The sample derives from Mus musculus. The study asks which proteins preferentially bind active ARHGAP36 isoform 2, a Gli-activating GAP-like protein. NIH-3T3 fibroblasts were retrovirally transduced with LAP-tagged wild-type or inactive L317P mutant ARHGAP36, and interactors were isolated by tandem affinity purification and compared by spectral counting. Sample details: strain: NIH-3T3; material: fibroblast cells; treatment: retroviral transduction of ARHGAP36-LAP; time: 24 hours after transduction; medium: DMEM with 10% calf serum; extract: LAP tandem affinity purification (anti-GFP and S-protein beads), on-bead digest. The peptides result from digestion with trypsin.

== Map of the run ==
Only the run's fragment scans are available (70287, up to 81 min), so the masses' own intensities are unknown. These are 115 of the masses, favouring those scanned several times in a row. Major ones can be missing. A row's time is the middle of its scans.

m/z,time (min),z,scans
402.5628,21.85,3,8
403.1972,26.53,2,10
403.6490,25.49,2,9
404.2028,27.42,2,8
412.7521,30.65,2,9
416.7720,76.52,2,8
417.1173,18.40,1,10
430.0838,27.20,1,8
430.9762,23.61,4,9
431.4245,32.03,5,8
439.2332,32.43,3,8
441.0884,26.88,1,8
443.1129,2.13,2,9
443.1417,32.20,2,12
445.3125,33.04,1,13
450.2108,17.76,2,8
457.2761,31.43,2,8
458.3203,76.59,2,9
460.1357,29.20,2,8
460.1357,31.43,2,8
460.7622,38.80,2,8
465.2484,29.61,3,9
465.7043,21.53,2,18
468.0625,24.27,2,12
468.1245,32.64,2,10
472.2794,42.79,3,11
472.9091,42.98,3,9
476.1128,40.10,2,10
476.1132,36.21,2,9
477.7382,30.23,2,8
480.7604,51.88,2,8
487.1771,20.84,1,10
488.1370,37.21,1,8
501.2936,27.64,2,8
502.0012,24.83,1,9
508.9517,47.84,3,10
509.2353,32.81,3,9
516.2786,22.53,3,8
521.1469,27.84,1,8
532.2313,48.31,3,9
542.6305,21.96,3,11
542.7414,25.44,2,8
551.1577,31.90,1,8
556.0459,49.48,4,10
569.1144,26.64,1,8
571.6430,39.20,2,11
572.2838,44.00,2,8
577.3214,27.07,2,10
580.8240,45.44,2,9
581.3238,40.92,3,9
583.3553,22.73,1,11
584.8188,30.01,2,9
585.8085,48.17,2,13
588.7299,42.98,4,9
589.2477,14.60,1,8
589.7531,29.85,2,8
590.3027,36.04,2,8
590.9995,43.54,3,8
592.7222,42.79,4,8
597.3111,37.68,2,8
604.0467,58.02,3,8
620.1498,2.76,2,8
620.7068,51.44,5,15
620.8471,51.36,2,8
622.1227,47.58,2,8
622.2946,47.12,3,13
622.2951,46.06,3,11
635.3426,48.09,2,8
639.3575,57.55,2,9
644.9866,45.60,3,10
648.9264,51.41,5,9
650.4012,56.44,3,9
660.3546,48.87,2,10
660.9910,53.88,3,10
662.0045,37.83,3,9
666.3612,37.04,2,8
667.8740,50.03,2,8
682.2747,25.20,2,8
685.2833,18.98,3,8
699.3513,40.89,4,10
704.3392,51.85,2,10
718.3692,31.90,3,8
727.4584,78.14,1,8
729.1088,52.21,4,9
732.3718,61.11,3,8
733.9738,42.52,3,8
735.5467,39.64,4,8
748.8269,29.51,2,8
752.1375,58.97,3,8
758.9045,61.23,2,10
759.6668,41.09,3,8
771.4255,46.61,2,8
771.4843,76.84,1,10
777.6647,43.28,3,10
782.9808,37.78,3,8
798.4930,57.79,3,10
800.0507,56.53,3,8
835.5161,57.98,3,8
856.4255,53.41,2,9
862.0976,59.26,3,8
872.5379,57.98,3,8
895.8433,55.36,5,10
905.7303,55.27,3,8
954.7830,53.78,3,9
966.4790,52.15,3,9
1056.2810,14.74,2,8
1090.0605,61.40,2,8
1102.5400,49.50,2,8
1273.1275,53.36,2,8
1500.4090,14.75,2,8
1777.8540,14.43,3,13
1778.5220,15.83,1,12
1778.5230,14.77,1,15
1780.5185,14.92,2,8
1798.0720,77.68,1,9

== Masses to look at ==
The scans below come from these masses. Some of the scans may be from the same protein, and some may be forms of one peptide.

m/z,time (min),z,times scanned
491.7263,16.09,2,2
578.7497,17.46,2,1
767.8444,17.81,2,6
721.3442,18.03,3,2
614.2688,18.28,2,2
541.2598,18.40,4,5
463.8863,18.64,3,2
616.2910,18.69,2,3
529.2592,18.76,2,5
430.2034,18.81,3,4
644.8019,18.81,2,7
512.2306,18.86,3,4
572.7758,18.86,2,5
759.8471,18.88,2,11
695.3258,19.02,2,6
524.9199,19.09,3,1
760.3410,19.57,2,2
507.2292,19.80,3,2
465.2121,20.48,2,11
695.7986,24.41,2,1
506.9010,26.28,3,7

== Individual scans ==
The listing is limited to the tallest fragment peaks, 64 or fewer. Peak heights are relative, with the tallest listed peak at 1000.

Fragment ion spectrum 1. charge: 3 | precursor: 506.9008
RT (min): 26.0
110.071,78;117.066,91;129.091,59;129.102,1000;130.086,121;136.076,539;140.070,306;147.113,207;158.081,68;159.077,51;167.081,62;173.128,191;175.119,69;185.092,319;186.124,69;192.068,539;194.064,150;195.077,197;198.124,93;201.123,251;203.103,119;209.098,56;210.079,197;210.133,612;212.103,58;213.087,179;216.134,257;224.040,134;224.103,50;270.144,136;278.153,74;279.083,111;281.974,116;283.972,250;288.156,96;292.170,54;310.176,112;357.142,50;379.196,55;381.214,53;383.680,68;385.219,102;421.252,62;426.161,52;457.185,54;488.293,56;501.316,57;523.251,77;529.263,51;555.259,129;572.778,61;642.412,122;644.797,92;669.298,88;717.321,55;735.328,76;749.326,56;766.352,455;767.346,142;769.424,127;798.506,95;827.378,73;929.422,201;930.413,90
Top candidate: ETGSSKYPNC[+71.0371]AYK - 0.99
Source protein: Ribonuclease pancreatic (RNASE1, P61823, Bos taurus), a common contaminant
Annotated peaks:
y1-H2O	129.102
immonium Y	136.076
y6	766.352
y1	147.113
y7	929.422
b2-H2O	213.087
y4	555.259
y1-NH3	130.086
a2	203.103
y2	310.176
y11++	644.797
y5	669.298
b7-H2O	735.328
y6++	383.680
y9++	572.778
y6-NH3	749.326
internal SKY	379.196
internal PNC[+71.0371]A	457.185
y3	381.214
y8++	529.263
b4-H2O	357.142

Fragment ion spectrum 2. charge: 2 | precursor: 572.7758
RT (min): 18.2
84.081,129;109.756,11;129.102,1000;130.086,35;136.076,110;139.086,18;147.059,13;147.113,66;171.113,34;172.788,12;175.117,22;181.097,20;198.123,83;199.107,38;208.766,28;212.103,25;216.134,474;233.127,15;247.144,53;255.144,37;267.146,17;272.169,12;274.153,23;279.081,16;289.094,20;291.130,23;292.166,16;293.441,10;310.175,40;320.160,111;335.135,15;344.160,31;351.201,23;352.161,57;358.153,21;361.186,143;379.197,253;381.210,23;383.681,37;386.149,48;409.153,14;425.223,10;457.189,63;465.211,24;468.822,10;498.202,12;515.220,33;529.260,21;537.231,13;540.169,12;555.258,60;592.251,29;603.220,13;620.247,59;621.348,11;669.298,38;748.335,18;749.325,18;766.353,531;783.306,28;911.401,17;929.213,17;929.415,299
Compared with scan 1, this peptide measures about 374.14 Da lighter. Shared peaks include scan 1's y2, y3, y4, y5, y6, y6++, y7 and y8++.
Top candidate: SKYPNC[+71.0371]AYK - 0.99
Source protein: Ribonuclease pancreatic (RNASE1, P61823, Bos taurus), a common contaminant
Annotated peaks:
y1-H2O	129.102
y6	766.353
b2	216.134
y7	929.415
b3	379.197
b3-H2O	361.186
immonium K-NH3	84.081
immonium Y	136.076
b2-H2O	198.123
y1	147.113
internal PNC[+71.0371]A	457.189
y4	555.258
internal PNC[+71.0371]AY	620.247
internal PNC[+71.0371]	386.149
y2	310.175
b2-NH3	199.107
y5	669.298
y6++	383.681
y1-NH3	130.086
internal PN	212.103
y7++	465.211
y3	381.210
a3	351.201
y8++	529.260
internal NC[+71.0371]	289.094
y6-NH3	749.325
y2-H2O	292.166
internal C[+71.0371]AY	409.153

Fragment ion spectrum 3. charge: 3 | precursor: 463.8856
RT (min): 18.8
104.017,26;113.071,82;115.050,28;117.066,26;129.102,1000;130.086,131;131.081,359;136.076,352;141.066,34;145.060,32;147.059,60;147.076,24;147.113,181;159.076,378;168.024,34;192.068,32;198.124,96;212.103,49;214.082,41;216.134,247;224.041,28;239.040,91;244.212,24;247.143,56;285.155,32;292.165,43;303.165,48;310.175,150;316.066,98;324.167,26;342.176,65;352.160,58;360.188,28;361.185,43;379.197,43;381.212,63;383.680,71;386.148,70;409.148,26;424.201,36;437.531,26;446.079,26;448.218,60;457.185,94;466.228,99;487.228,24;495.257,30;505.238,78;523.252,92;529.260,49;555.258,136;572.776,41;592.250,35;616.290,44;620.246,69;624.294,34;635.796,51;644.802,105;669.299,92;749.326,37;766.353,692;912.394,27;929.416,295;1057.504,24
Relative to scan 1, the neutral mass is about 129.05 Da lighter. Recurring here: that scan's y4, y5, y6, y6++, y7, y8++, y9++ and y11++.
Top candidate: TGSSKYPNC[+71.0371]AYK - 0.99
Source protein: Ribonuclease pancreatic (RNASE1, P61823, Bos taurus), a common contaminant
Annotated peaks:
y1-H2O	129.102
y6	766.353
b2	159.076
a2	131.081
immonium Y	136.076
y7	929.416
internal SK	216.134
y1	147.113
y2	310.175
y4	555.258
y1-NH3	130.086
y11++	644.802
internal SSKY	466.228
internal SK-H2O	198.124
internal PNC[+71.0371]A	457.185
y5	669.299
y6++	383.680
internal PNC[+71.0371]	386.148
internal PNC[+71.0371]AY	620.246
y3	381.212
y11-H2O++	635.796
y8++	529.260
internal PN	212.103
internal SSK	303.165
y10++	616.290
internal SKY	379.197
y2-H2O	292.165
internal SKY-H2O	361.185
y9++	572.776
y6-NH3	749.326
b6	624.294
b2-H2O	141.066
internal SSK-H2O	285.155
internal GS	145.060
internal GSSK	360.188
y7-NH3	912.394
internal GS-CO	117.066
y2-NH3++	147.076
y8	1057.504

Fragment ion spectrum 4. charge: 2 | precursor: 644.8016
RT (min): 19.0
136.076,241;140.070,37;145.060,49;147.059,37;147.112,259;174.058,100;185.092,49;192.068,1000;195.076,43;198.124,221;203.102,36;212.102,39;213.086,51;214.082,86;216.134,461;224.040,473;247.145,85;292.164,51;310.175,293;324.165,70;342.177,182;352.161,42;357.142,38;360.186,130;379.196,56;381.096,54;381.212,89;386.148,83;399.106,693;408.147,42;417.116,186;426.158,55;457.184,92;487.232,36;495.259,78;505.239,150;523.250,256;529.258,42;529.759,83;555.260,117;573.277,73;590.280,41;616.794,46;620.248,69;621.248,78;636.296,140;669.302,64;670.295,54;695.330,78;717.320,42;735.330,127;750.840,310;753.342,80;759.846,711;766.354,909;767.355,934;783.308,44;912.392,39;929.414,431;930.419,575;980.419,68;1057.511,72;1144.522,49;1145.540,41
Relative to scan 3, this peptide measures about 101.05 Da lighter. The peaks in common include that scan's y2, y3, y4, y5, y6, y7, y8 and y8++. Moved by the same mass: that scan's b6 to 523.250 (b5 here).
Top candidate: GSSKYPNC[+71.0371]AYK - 0.99
Source protein: Ribonuclease pancreatic (RNASE1, P61823, Bos taurus), a common contaminant
Annotated peaks:
y6	766.354
y7	929.414
y2	310.175
y1	147.112
b5	523.250
immonium Y	136.076
b4-H2O	342.177
b5-H2O	505.239
b4	360.186
y4	555.260
internal PNC[+71.0371]A	457.184
y3	381.212
b3-H2O	214.082
internal PNC[+71.0371]	386.148
a5	495.259
y8	1057.511
internal PNC[+71.0371]AY	620.248
y5	669.302
internal SKY	379.196
y2-H2O	292.164
b2	145.060
y8++	529.258
b7-NH3	717.320
y7-NH3	912.392

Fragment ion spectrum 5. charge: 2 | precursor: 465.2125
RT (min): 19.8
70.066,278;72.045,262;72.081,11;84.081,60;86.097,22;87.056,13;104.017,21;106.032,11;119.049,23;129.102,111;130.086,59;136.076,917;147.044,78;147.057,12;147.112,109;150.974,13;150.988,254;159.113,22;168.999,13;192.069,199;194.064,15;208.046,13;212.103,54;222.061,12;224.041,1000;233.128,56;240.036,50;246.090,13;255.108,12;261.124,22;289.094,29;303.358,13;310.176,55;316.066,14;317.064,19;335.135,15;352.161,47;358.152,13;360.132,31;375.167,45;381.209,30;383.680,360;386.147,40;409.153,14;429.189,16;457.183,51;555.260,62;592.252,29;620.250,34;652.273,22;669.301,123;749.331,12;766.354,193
Relative to scan 2, the neutral mass is about 215.13 Da lighter. Recurring here: scan 2's y1, y2, y3, y4, y5, y6 and y6++.
Top candidate: YPNC[+71.0371]AYK - 0.99
Source protein: Ribonuclease pancreatic (RNASE1, P61823, Bos taurus), a common contaminant
Annotated peaks:
immonium Y	136.076
y6++	383.680
immonium P	70.066
y6	766.354
y5	669.301
y1-H2O	129.102
y1	147.112
y4	555.260
immonium K-NH3	84.081
y1-NH3	130.086
a2	233.128
y2	310.176
internal PN	212.103
internal PNC[+71.0371]A	457.183
b3	375.167
internal PNC[+71.0371]	386.147
b5	620.250
internal NC[+71.0371]A	360.132
y3	381.209
internal NC[+71.0371]	289.094
a5	592.252
y5-NH3	652.273
b2	261.124
internal C[+71.0371]AY	409.153
internal C[+71.0371]A	246.090
immonium N	87.056
y6-NH3	749.331

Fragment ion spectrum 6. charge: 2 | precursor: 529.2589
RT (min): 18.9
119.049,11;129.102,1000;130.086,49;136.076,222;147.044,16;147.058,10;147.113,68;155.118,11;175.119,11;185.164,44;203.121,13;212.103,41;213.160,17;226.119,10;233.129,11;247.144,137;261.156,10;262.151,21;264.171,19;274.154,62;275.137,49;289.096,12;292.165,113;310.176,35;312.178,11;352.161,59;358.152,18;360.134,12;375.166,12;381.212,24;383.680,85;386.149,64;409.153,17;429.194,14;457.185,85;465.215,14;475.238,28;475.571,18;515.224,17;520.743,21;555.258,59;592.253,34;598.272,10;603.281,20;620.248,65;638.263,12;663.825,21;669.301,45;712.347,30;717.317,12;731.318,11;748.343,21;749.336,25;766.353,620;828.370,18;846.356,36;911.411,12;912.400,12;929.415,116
Compared with scan 2, the neutral mass is about 87.03 Da lighter. Shared peaks include that scan's y2, y3, y4, y5, y6, y6++, y7 and y7++. Moved by the same mass: that scan's b3 to 292.165 (b2 here).
Top candidate: KYPNC[+71.0371]AYK - 0.99
Source protein: Ribonuclease pancreatic (RNASE1, P61823, Bos taurus), a common contaminant
Annotated peaks:
y1-H2O	129.102
y6	766.353
immonium Y	136.076
y7	929.415
b2	292.165
internal PNC[+71.0371]A	457.185
y6++	383.680
y1	147.113
internal PNC[+71.0371]AY	620.248
internal PNC[+71.0371]	386.149
b2-H2O	274.154
y4	555.258
y1-NH3	130.086
b2-NH3	275.137
y5	669.301
internal PN	212.103
y2	310.176
y3	381.212
precursor-NH3++	520.743
b6	748.343
a2	264.171
internal C[+71.0371]AY	409.153
y7++	465.215
internal NC[+71.0371]A	360.134
internal NC[+71.0371]	289.096
b7	911.411
y6-NH3++	375.166
b6-NH3	731.318

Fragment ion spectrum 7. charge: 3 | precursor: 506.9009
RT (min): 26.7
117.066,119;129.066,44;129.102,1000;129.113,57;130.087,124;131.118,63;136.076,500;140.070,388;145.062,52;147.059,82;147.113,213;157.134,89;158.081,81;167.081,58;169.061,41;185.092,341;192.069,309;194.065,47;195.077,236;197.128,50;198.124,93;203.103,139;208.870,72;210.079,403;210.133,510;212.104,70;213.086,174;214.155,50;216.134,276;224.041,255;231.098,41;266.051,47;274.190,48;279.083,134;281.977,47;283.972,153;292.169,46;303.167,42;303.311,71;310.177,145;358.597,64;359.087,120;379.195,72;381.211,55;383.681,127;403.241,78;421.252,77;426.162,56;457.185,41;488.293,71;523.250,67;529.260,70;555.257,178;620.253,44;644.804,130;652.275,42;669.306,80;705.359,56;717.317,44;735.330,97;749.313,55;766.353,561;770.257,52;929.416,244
The same precursor as scan 1. The peaks in common include scan 1's y3, y4, y5, y6, y6++, y7, y8++ and y11++.
Top candidate: ETGSSKYPNC[+71.0371]AYK - 0.99
Source protein: Ribonuclease pancreatic (RNASE1, P61823, Bos taurus), a common contaminant
Annotated peaks:
y1-H2O	129.102
y6	766.353
immonium Y	136.076
y7	929.416
y1	147.113
y4	555.257
b2-H2O	213.086
y2	310.177
a2	203.103
y11++	644.804
y6++	383.681
y1-NH3	130.087
b7-H2O	735.330
y5	669.306
internal SKY	379.195
y8++	529.260
y3	381.211
internal PNC[+71.0371]AY	620.253
y5-NH3	652.275
internal SSK	303.167
internal PNC[+71.0371]A	457.185
b2	231.098

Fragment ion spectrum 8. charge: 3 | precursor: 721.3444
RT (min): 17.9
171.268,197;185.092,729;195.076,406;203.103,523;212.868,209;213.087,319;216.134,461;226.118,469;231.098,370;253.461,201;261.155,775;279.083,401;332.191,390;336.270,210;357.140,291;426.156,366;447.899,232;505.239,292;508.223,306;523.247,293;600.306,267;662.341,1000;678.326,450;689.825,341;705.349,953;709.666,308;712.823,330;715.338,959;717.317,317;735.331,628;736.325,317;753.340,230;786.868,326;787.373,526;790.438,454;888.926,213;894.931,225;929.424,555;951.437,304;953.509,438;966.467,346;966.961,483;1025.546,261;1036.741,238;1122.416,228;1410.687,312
Against scan 7, the neutral mass is about 643.33 Da heavier. Shared peaks include that scan's b2. Shifted by that mass, divided by the ion's charge: that scan's y1 to 790.438 (y7 here), y2 to 953.509 (y8 here), y6++ to 705.349 (y12++ here), y11++ to 966.467 (y17++ here).
Top candidate: ETGSSKYPNC[+71.0371]AYKTTQANK - 0.90
Source protein: Ribonuclease pancreatic (RNASE1, P61823, Bos taurus), a common contaminant
Annotated peaks:
y6	662.341
precursor-H2O+++	715.338
y12++	705.349
y2	261.155
b7-H2O	735.331
y13++ isotope	787.373
a2	203.103
y17++ isotope	966.961
internal SK	216.134
y7	790.438
y18+++	678.326
y8	953.509
y3	332.191
b2	231.098
y17++	966.467
y13++	786.868
b2-H2O	213.087
b7-NH3	736.325
b17++	951.437
b4-H2O	357.140
b7	753.340

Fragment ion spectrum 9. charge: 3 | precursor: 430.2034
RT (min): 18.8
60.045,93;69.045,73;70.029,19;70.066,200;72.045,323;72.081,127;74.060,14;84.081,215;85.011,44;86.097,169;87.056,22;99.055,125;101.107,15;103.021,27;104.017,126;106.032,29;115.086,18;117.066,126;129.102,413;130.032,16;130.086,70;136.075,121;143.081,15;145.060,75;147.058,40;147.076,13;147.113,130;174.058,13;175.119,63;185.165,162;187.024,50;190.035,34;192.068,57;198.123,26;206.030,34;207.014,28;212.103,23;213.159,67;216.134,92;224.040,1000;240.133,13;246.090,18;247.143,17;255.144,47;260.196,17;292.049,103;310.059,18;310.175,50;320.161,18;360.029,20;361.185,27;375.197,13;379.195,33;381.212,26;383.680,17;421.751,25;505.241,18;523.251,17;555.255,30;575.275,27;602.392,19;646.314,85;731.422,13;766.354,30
Same neutral mass as scan 4, in a different charge state and at about the same time. Shared peaks include scan 4's b2, b5, y1, y2, y3, y4 and y6.
Top candidate: GSSKYPNC[+71.0371]AYK - 0.90
Source protein: Ribonuclease pancreatic (RNASE1, P61823, Bos taurus), a common contaminant
Annotated peaks:
y1-H2O	129.102
immonium K-NH3	84.081
immonium P	70.066
y1	147.113
a2	117.066
immonium Y	136.075
immonium S	60.045
b2	145.060
y1-NH3	130.086
y2	310.175
y6	766.354
y4	555.255
y3	381.212
immonium N	87.056
b5-H2O	505.241
y6++	383.680
b5	523.251
immonium K	101.107
y1++	74.060
y2-NH3++	147.076

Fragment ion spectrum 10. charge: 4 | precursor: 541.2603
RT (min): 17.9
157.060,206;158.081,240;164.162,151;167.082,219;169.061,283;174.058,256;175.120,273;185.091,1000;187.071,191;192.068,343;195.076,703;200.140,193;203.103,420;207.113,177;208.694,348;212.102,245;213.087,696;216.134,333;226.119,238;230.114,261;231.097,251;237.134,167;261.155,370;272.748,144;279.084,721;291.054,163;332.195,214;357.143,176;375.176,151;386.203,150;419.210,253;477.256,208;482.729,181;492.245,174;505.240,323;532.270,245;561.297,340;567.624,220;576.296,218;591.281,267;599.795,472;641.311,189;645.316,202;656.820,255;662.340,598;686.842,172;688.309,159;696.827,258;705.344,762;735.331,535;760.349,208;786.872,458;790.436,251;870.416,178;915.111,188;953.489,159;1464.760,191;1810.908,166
Same neutral mass as scan 8, in a different charge state and at about the same time. The peaks in common include that scan's b2, y2, y3, y6, y7, y8, y12++ and y13++.
Top candidate: ETGSSKYPNC[+71.0371]AYKTTQANK - 0.99
Source protein: Ribonuclease pancreatic (RNASE1, P61823, Bos taurus), a common contaminant
Annotated peaks:
y12++	705.344
b2-H2O	213.087
y6	662.340
b7-H2O	735.331
y10++	599.795
y13++	786.872
a2	203.103
y2	261.155
y5	561.297
internal SK	216.134
y10-NH3++	591.281
internal TQ	230.114
y12-NH3++	696.827
y11++	656.820
b2	231.097
y7	790.436
internal PN	212.102
y14+++	567.624
y3	332.195
y8++	477.256
y6-NH3	645.316
b9++	482.729
b4-H2O	357.143
y8	953.489

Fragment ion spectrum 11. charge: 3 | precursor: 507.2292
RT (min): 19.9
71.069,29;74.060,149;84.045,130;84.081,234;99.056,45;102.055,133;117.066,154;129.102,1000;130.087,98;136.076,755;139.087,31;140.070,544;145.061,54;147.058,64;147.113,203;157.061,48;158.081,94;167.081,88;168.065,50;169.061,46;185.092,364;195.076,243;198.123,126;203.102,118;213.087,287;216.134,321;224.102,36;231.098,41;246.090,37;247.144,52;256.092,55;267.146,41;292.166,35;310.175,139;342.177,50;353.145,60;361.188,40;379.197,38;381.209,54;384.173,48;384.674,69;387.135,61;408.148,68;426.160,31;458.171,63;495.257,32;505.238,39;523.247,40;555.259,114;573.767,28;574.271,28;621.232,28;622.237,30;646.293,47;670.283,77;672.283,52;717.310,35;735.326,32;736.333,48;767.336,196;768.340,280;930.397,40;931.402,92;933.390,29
Compared with scan 7, the neutral mass is about 0.98 Da heavier. Recurring here: scan 7's b2, y1, y2, y3 and y4. Shifted by that mass, divided by the ion's charge: scan 7's y5 to 670.283, y6 to 767.336, y6++ to 384.173, y7 to 930.397.
Top candidate: ETGSSKYPN[+0.9840]C[+71.0371]AYK - 0.99
Source protein: Ribonuclease pancreatic (RNASE1, P61823, Bos taurus), a common contaminant
Annotated peaks:
y1-H2O	129.102
immonium Y	136.076
b2-H2O	213.087
immonium K-NH3	84.081
y1	147.113
y6	767.336
y1++	74.060
y2	310.175
a1	102.055
immonium E-H2O	84.045
a2	203.102
y4	555.259
y1-NH3	130.087
y5	670.283
internal PN[+0.9840]C[+71.0371]A	458.171
internal PN[+0.9840]C[+71.0371]	387.135
y3	381.209
y6++	384.173
b2	231.098
internal SKY-H2O	361.188
y7	930.397
internal SKY	379.197
y2-H2O	292.166
b7-H2O	735.326
internal PN[+0.9840]C[+71.0371]AY	621.232

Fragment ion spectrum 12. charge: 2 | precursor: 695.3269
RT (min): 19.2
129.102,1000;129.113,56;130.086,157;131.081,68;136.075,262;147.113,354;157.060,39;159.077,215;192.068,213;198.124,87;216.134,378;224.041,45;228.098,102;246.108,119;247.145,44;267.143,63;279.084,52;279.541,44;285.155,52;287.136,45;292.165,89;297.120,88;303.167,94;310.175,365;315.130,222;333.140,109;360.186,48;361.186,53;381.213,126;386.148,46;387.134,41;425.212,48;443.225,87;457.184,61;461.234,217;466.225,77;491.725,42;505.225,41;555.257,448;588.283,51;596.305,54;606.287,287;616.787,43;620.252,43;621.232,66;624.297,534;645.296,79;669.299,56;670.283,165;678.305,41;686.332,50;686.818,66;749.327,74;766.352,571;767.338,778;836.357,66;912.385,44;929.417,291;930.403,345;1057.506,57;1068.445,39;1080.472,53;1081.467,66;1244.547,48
Same neutral mass as scan 3, in a different charge state and at about the same time. The peaks in common include scan 3's y1, y2, y3, y4, y5, y6, y7 and y8.
Top candidate: TGSSKYPNC[+71.0371]AYK - 0.99
Source protein: Ribonuclease pancreatic (RNASE1, P61823, Bos taurus), a common contaminant
Annotated peaks:
y1-H2O	129.102
y6	766.352
b6	624.297
y4	555.257
internal SK	216.134
y2	310.175
y1	147.113
y7	929.417
b6-H2O	606.287
immonium Y	136.075
b4-H2O	315.130
b5	461.234
b2	159.077
y1-NH3	130.086
y3	381.213
b3	246.108
b4	333.140
b3-H2O	228.098
internal SSK	303.167
y2-H2O	292.165
internal SK-H2O	198.124
b5-H2O	443.225
internal SSKY	466.225
y6-NH3	749.327
a2	131.081
b10 isotope	1081.467
precursor-NH3++	686.818
internal PNC[+71.0371]A	457.184
y8	1057.506
y5	669.299
a6	596.305
b10	1080.472
internal SSK-H2O	285.155
internal GSSK	360.186
internal PNC[+71.0371]	386.148
y7-NH3	912.385
internal PNC[+71.0371]AY	620.252
b9++	505.225

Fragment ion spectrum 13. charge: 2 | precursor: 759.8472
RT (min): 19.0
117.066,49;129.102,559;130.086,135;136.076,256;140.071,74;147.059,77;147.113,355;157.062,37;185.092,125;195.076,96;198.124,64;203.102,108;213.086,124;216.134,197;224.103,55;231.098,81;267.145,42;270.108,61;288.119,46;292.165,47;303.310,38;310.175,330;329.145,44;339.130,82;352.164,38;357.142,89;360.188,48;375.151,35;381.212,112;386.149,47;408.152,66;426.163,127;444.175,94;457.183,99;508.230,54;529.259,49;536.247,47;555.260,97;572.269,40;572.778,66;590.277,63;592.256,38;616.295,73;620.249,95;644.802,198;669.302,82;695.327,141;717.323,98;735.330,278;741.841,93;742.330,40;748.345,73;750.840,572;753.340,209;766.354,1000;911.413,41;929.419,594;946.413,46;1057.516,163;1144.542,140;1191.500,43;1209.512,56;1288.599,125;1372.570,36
The same neutral mass as scan 1, at another charge, but 7 min earlier. Recurring here: scan 1's y3, y4, y5, y6, y7, y8++, y9++ and y11++.
Top candidate: ETGSSKYPNC[+71.0371]AYK - 0.99
Source protein: Ribonuclease pancreatic (RNASE1, P61823, Bos taurus), a common contaminant
Annotated peaks:
y6	766.354
y7	929.419
precursor-H2O++	750.840
y1-H2O	129.102
y1	147.113
y2	310.175
b7-H2O	735.330
immonium Y	136.076
b7	753.340
y11++	644.802
internal SK	216.134
y8	1057.516
y12++	695.327
y9	1144.542
y1-NH3	130.086
y11	1288.599
b2-H2O	213.086
y3	381.212
a2	203.102
internal PNC[+71.0371]A	457.183
y4	555.260
internal PNC[+71.0371]AY	620.249
b5-H2O	444.175
b4-H2O	357.142
y5	669.302
b2	231.098
y10++	616.295
y9++	572.778
internal SK-H2O	198.124
b6	590.277
b3-H2O	270.108
b11	1209.512
y8++	529.259
internal GSSK	360.188
y2-H2O	292.165
internal PNC[+71.0371]	386.149
b3	288.119
b11-H2O	1191.500
b6-H2O	572.269
b12	1372.570
b4	375.151

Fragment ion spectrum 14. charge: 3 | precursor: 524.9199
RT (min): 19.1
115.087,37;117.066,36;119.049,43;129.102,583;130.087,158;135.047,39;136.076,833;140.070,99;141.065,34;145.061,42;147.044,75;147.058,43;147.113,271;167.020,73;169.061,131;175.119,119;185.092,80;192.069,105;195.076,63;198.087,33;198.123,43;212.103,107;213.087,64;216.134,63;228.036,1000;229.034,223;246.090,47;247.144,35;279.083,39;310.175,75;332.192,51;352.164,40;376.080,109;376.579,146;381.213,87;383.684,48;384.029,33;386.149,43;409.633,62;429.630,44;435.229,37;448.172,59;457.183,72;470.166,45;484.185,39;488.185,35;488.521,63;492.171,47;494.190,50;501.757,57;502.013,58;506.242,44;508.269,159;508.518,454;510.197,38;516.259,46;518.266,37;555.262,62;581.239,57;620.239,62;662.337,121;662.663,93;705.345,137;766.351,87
Top candidate: YPNC[+71.0371]AYKTTQANK - 0.90
Source protein: Ribonuclease pancreatic (RNASE1, P61823, Bos taurus), a common contaminant
Annotated peaks:
immonium Y	136.076
y1-H2O	129.102
y1	147.113
y1-NH3	130.087
y12++	705.345
internal PNC[+71.0371]A	457.183
y3	332.192
internal PNC[+71.0371]	386.149

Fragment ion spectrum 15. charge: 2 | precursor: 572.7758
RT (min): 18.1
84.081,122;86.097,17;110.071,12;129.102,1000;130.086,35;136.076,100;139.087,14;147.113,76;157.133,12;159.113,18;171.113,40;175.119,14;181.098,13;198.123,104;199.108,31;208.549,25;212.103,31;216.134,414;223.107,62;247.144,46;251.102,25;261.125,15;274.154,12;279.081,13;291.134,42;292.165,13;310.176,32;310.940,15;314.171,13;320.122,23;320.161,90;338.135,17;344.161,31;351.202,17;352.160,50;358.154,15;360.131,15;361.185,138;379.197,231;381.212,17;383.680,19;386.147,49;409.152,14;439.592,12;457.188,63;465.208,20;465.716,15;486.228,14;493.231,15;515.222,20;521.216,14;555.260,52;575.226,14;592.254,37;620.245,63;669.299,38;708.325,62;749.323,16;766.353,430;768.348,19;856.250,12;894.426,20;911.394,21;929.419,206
The same precursor as scan 2 and at about the same time. Recurring here: scan 2's y2, y3, y4, y5, y6, y6++, y7 and y7++.
Top candidate: SKYPNC[+71.0371]AYK - 0.99
Source protein: Ribonuclease pancreatic (RNASE1, P61823, Bos taurus), a common contaminant
Annotated peaks:
y1-H2O	129.102
y6	766.353
b2	216.134
b3	379.197
y7	929.419
b3-H2O	361.185
immonium K-NH3	84.081
b2-H2O	198.123
immonium Y	136.076
y1	147.113
internal PNC[+71.0371]AY	620.245
internal PNC[+71.0371]A	457.188
y4	555.260
internal PNC[+71.0371]	386.147
y5	669.299
y1-NH3	130.086
y2	310.176
internal PN	212.103
b2-NH3	199.108
y7++	465.208
y6++	383.680
y3	381.212
a3	351.202
y6-NH3	749.323
internal YP	261.125
internal NC[+71.0371]A	360.131
internal C[+71.0371]AY	409.152
y2-H2O	292.165

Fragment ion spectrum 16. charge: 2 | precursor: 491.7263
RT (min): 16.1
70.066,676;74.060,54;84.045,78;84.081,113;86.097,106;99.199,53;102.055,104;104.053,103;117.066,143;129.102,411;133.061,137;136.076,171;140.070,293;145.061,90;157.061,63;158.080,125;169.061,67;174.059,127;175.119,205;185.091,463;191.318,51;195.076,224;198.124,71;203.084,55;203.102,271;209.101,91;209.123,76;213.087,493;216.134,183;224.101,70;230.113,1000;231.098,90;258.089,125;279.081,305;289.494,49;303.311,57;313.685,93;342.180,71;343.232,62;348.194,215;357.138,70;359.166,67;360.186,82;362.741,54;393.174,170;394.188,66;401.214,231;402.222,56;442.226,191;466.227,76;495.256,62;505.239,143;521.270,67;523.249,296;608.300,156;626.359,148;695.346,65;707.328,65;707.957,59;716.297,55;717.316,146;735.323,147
Relative to scan 13, this peptide measures about 536.24 Da lighter. Shared peaks include scan 13's b2. Moved by the same mass: scan 13's y5 to 133.061 (y1 here), y6 to 230.113 (y2 here), y7 to 393.174 (y3 here), y8 to 521.270 (y4 here), y9 to 608.300 (y5 here).
Top candidate: ETGSSKYPN - 0.99
Source protein: Ribonuclease pancreatic (RNASE1, P61823, Bos taurus), a common contaminant
Annotated peaks:
y2	230.113
immonium P	70.066
b2-H2O	213.087
a2	203.102
immonium Y	136.076
y3	393.174
y5	608.300
b7-H2O	735.323
y1	133.061
immonium K-NH3	84.081
a1	102.055
b2	231.098
internal GSSK	360.186
immonium E-H2O	84.045
internal SSKY	466.227
b4-H2O	357.138
y4	521.270
y6	695.346
immonium T	74.060

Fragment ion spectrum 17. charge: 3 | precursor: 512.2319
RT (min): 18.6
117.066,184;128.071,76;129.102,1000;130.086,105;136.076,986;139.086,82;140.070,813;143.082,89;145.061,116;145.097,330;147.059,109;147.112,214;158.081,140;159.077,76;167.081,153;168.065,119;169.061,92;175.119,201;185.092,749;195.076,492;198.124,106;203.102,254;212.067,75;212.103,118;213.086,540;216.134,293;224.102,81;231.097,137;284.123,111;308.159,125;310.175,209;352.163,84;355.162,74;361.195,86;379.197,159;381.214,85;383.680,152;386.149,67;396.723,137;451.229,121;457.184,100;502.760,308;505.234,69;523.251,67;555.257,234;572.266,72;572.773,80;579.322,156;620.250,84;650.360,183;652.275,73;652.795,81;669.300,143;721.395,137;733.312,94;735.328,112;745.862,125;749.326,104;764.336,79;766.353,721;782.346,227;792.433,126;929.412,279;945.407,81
Top candidate: no reliable match

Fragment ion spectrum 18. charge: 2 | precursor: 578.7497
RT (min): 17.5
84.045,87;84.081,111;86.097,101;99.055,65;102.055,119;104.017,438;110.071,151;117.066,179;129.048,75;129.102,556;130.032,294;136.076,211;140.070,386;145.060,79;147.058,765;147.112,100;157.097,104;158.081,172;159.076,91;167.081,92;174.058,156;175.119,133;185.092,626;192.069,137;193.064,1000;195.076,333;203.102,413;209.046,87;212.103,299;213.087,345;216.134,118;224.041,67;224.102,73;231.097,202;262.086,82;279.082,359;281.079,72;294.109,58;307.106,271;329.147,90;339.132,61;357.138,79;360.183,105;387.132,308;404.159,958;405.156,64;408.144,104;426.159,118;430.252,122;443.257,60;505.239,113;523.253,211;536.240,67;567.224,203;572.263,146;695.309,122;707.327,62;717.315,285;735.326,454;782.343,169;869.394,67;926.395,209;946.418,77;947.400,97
Compared with scan 16, this peptide measures about 174.05 Da heavier. The peaks in common include that scan's b2. Moved by the same mass: that scan's y1 to 307.106 (y2 here), y2 to 404.159 (y3 here), y3 to 567.224 (y4 here), y4 to 695.309 (y5 here), y5 to 782.343 (y6 here).
Top candidate: ETGSSKYPNC[+71.0371] - 0.99
Source protein: Ribonuclease pancreatic (RNASE1, P61823, Bos taurus), a common contaminant
Annotated peaks:
y1	193.064
y3	404.159
b7-H2O	735.326
a2	203.102
b2-H2O	213.087
y3-NH3	387.132
internal PN	212.103
y2	307.106
immonium Y	136.076
y8	926.395
y4	567.224
b2	231.097
internal GS-CO	117.066
y6	782.343
b6-H2O	572.263
y5	695.309
a1	102.055
internal SK	216.134
immonium K-NH3	84.081
b9-NH3	947.400
internal TG	159.076
immonium E-H2O	84.045
b4-H2O	357.138
internal GS	145.060
b9-H2O	946.418
y7	869.394

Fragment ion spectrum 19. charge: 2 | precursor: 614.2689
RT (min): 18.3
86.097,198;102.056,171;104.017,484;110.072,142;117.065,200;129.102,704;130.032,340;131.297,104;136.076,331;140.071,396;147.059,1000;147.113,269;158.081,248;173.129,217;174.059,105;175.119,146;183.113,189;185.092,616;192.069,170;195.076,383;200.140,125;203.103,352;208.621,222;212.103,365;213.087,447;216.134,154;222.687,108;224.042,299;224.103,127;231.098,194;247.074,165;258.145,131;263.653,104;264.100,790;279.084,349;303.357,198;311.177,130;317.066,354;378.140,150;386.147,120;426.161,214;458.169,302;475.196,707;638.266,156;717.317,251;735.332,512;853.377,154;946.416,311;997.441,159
Relative to scan 18, this peptide measures about 71.04 Da heavier. Shared peaks include scan 18's b2. Shifted by that mass: that scan's y1 to 264.100 (y2 here), y2 to 378.140 (y3 here), y3 to 475.196 (y4 here), y4 to 638.266 (y5 here), y6 to 853.377 (y7 here).
Top candidate: ETGSSKYPNC[+71.0371]A - 0.99
Source protein: Ribonuclease pancreatic (RNASE1, P61823, Bos taurus), a common contaminant
Annotated peaks:
y2	264.100
y4	475.196
b7-H2O	735.332
b2-H2O	213.087
a2	203.103
immonium Y	136.076
b9-H2O	946.416
y4-NH3	458.169
b2	231.098
a1	102.056
y9	997.441
y5	638.266
y7	853.377
y3	378.140
internal PNC[+71.0371]	386.147

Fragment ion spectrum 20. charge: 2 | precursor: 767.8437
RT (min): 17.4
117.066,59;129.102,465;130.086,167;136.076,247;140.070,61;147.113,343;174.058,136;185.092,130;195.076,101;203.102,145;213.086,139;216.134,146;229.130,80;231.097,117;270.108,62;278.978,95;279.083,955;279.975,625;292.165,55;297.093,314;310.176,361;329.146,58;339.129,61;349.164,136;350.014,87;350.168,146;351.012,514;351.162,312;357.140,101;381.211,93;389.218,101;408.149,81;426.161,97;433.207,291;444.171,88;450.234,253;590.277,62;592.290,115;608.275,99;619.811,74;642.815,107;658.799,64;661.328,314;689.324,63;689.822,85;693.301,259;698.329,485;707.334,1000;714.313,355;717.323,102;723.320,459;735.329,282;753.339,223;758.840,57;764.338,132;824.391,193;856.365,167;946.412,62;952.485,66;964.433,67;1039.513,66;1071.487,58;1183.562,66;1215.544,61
Against scan 7, the neutral mass is about 15.99 Da heavier. Recurring here: that scan's b2, y1, y2 and y3.
Top candidate: ETGSSKYP[+15.9949]NC[+71.0371]AYK - 0.70
Source protein: Ribonuclease pancreatic (RNASE1, P61823, Bos taurus), a common contaminant, if the peptide is right
Annotated peaks:
y1-H2O	129.102
y2	310.176
y1	147.113
b7-H2O	735.329
immonium Y	136.076
b7	753.339
y1-NH3	130.086
a2	203.102
b2-H2O	213.086
b2	231.097
b4-H2O	357.140
y3	381.211
b5-H2O	444.171
b6	590.277
b3-H2O	270.108
precursor-H2O++	758.840
y2-H2O	292.165

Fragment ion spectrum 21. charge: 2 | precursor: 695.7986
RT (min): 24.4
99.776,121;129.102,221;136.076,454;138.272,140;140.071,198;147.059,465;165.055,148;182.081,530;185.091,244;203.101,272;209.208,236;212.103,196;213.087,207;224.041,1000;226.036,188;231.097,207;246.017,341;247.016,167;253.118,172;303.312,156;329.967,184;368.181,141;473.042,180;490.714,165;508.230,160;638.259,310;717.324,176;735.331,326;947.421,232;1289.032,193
Compared with scan 13, the neutral mass is about 128.10 Da lighter. Recurring here: scan 13's b2. Shifted by that mass: that scan's y2 to 182.081 (y1 here), y3 to 253.118 (y2 here), y6 to 638.259 (y5 here).
Top candidate: ETGSSKYPNC[+71.0371]AY - 0.90
Source protein: Ribonuclease pancreatic (RNASE1, P61823, Bos taurus), a common contaminant
Annotated peaks:
y1	182.081
immonium Y	136.076
b7-H2O	735.331
y5	638.259
a2	203.101
b9-NH3	947.421
b2	231.097
b2-H2O	213.087
y2	253.118

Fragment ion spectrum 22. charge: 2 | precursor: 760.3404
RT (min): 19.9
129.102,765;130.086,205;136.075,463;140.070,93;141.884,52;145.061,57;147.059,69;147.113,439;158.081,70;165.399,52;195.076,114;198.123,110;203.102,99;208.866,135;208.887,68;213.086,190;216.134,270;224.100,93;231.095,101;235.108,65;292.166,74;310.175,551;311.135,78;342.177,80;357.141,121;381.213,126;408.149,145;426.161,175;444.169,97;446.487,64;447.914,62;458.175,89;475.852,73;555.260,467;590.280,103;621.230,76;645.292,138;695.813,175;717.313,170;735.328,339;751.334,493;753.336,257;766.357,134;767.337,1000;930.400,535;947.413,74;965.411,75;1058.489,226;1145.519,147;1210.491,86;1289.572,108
Same neutral mass as scan 11, in a different charge state and at about the same time. Recurring here: scan 11's b2, y1, y2, y3, y4, y6 and y7.
Top candidate: ETGSSKYPN[+0.9840]C[+71.0371]AYK - 0.99
Source protein: Ribonuclease pancreatic (RNASE1, P61823, Bos taurus), a common contaminant
Annotated peaks:
y6	767.337
y1-H2O	129.102
y2	310.175
y7	930.400
precursor-H2O++	751.334
y4	555.260
immonium Y	136.075
y1	147.113
b7-H2O	735.328
internal SK	216.134
b7	753.336
y8	1058.489
y1-NH3	130.086
b2-H2O	213.086
y12++	695.813
y9	1145.519
y11++	645.292
y3	381.213
b4-H2O	357.141
internal SK-H2O	198.123
y11	1289.572
b6	590.280
b2	231.095
a2	203.102
b5-H2O	444.169
b11	1210.491
internal PN[+0.9840]C[+71.0371]AY	621.230
b9	965.411
y2-H2O	292.166
b9-H2O	947.413
internal AY	235.108
internal GS	145.061

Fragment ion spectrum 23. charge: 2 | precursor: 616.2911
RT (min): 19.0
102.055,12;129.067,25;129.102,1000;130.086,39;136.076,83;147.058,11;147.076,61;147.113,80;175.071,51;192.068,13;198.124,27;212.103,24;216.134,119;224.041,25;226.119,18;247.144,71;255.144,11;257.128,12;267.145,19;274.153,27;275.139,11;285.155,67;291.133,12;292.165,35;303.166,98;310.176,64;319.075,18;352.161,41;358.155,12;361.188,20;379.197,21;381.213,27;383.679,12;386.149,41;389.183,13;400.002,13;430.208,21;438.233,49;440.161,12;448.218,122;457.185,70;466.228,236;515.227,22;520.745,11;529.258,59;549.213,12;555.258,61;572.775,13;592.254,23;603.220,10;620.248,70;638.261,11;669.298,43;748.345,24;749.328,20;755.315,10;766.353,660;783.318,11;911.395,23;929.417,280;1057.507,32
Compared with scan 9, the neutral mass is about 57.02 Da lighter. Shared peaks include that scan's y1, y2, y3, y4, y6 and y6++. Shifted by that mass: scan 9's b5 to 466.228 (b4 here).
Top candidate: SSKYPNC[+71.0371]AYK - 0.99
Source protein: Ribonuclease pancreatic (RNASE1, P61823, Bos taurus), a common contaminant
Annotated peaks:
y1-H2O	129.102
y6	766.353
y7	929.417
b4	466.228
b4-H2O	448.218
internal SK	216.134
b3	303.166
immonium Y	136.076
y1	147.113
internal PNC[+71.0371]A	457.185
internal PNC[+71.0371]AY	620.248
b3-H2O	285.155
y2	310.176
y4	555.258
a2	147.076
y8++	529.258
b2	175.071
a4	438.233
y5	669.298
internal PNC[+71.0371]	386.149
y1-NH3	130.086
y2-H2O	292.165
y8	1057.507
internal SK-H2O	198.124
y3	381.213
internal PN	212.103
internal SKY	379.197
y6-NH3	749.328
internal SKY-H2O	361.188
y9++	572.775
internal YPNC[+71.0371]	549.213
y6++	383.679
y8-NH3++	520.745

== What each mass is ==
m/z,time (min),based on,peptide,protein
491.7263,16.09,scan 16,ETGSSKYPN,"RNASE1 of Bos taurus, a contaminant"
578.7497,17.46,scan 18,ETGSSKYPNC[+71.0371],"RNASE1 of Bos taurus, a contaminant"
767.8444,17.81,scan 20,ETGSSKYP[+15.9949]NC[+71.0371]AYK (uncertain),"RNASE1 of Bos taurus, a contaminant, if the peptide is right"
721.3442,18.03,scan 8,ETGSSKYPNC[+71.0371]AYKTTQANK,"RNASE1 of Bos taurus, a contaminant"
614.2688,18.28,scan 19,ETGSSKYPNC[+71.0371]A,"RNASE1 of Bos taurus, a contaminant"
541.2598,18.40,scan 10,ETGSSKYPNC[+71.0371]AYKTTQANK,"RNASE1 of Bos taurus, a contaminant"
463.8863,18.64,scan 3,TGSSKYPNC[+71.0371]AYK,"RNASE1 of Bos taurus, a contaminant"
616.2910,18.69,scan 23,SSKYPNC[+71.0371]AYK,"RNASE1 of Bos taurus, a contaminant"
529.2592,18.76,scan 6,KYPNC[+71.0371]AYK,"RNASE1 of Bos taurus, a contaminant"
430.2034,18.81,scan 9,GSSKYPNC[+71.0371]AYK,"RNASE1 of Bos taurus, a contaminant"
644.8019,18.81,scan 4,GSSKYPNC[+71.0371]AYK,"RNASE1 of Bos taurus, a contaminant"
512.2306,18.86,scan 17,unlabelled,-
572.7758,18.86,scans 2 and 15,SKYPNC[+71.0371]AYK,"RNASE1 of Bos taurus, a contaminant"
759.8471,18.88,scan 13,ETGSSKYPNC[+71.0371]AYK,"RNASE1 of Bos taurus, a contaminant"
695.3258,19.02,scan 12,TGSSKYPNC[+71.0371]AYK,"RNASE1 of Bos taurus, a contaminant"
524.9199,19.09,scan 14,YPNC[+71.0371]AYKTTQANK,"RNASE1 of Bos taurus, a contaminant"
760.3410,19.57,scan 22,ETGSSKYPN[+0.9840]C[+71.0371]AYK,"RNASE1 of Bos taurus, a contaminant"
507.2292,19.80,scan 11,ETGSSKYPN[+0.9840]C[+71.0371]AYK,"RNASE1 of Bos taurus, a contaminant"
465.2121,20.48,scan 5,YPNC[+71.0371]AYK,"RNASE1 of Bos taurus, a contaminant"
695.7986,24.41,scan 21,ETGSSKYPNC[+71.0371]AY,"RNASE1 of Bos taurus, a contaminant"
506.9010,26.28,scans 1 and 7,ETGSSKYPNC[+71.0371]AYK,"RNASE1 of Bos taurus, a contaminant"

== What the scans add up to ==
- Scans 1, 2, 3, 4, 5, 6, 7, 8, 9, 10, 11, 12, 13, 14, 15, 16, 18, 19, 21, 22 and 23: 13 peptides of Ribonuclease pancreatic (RNASE1, P61823, Bos taurus), a common contaminant. These scans cover residues 112-130 of its 150 residues. Scan 20 may belong here too.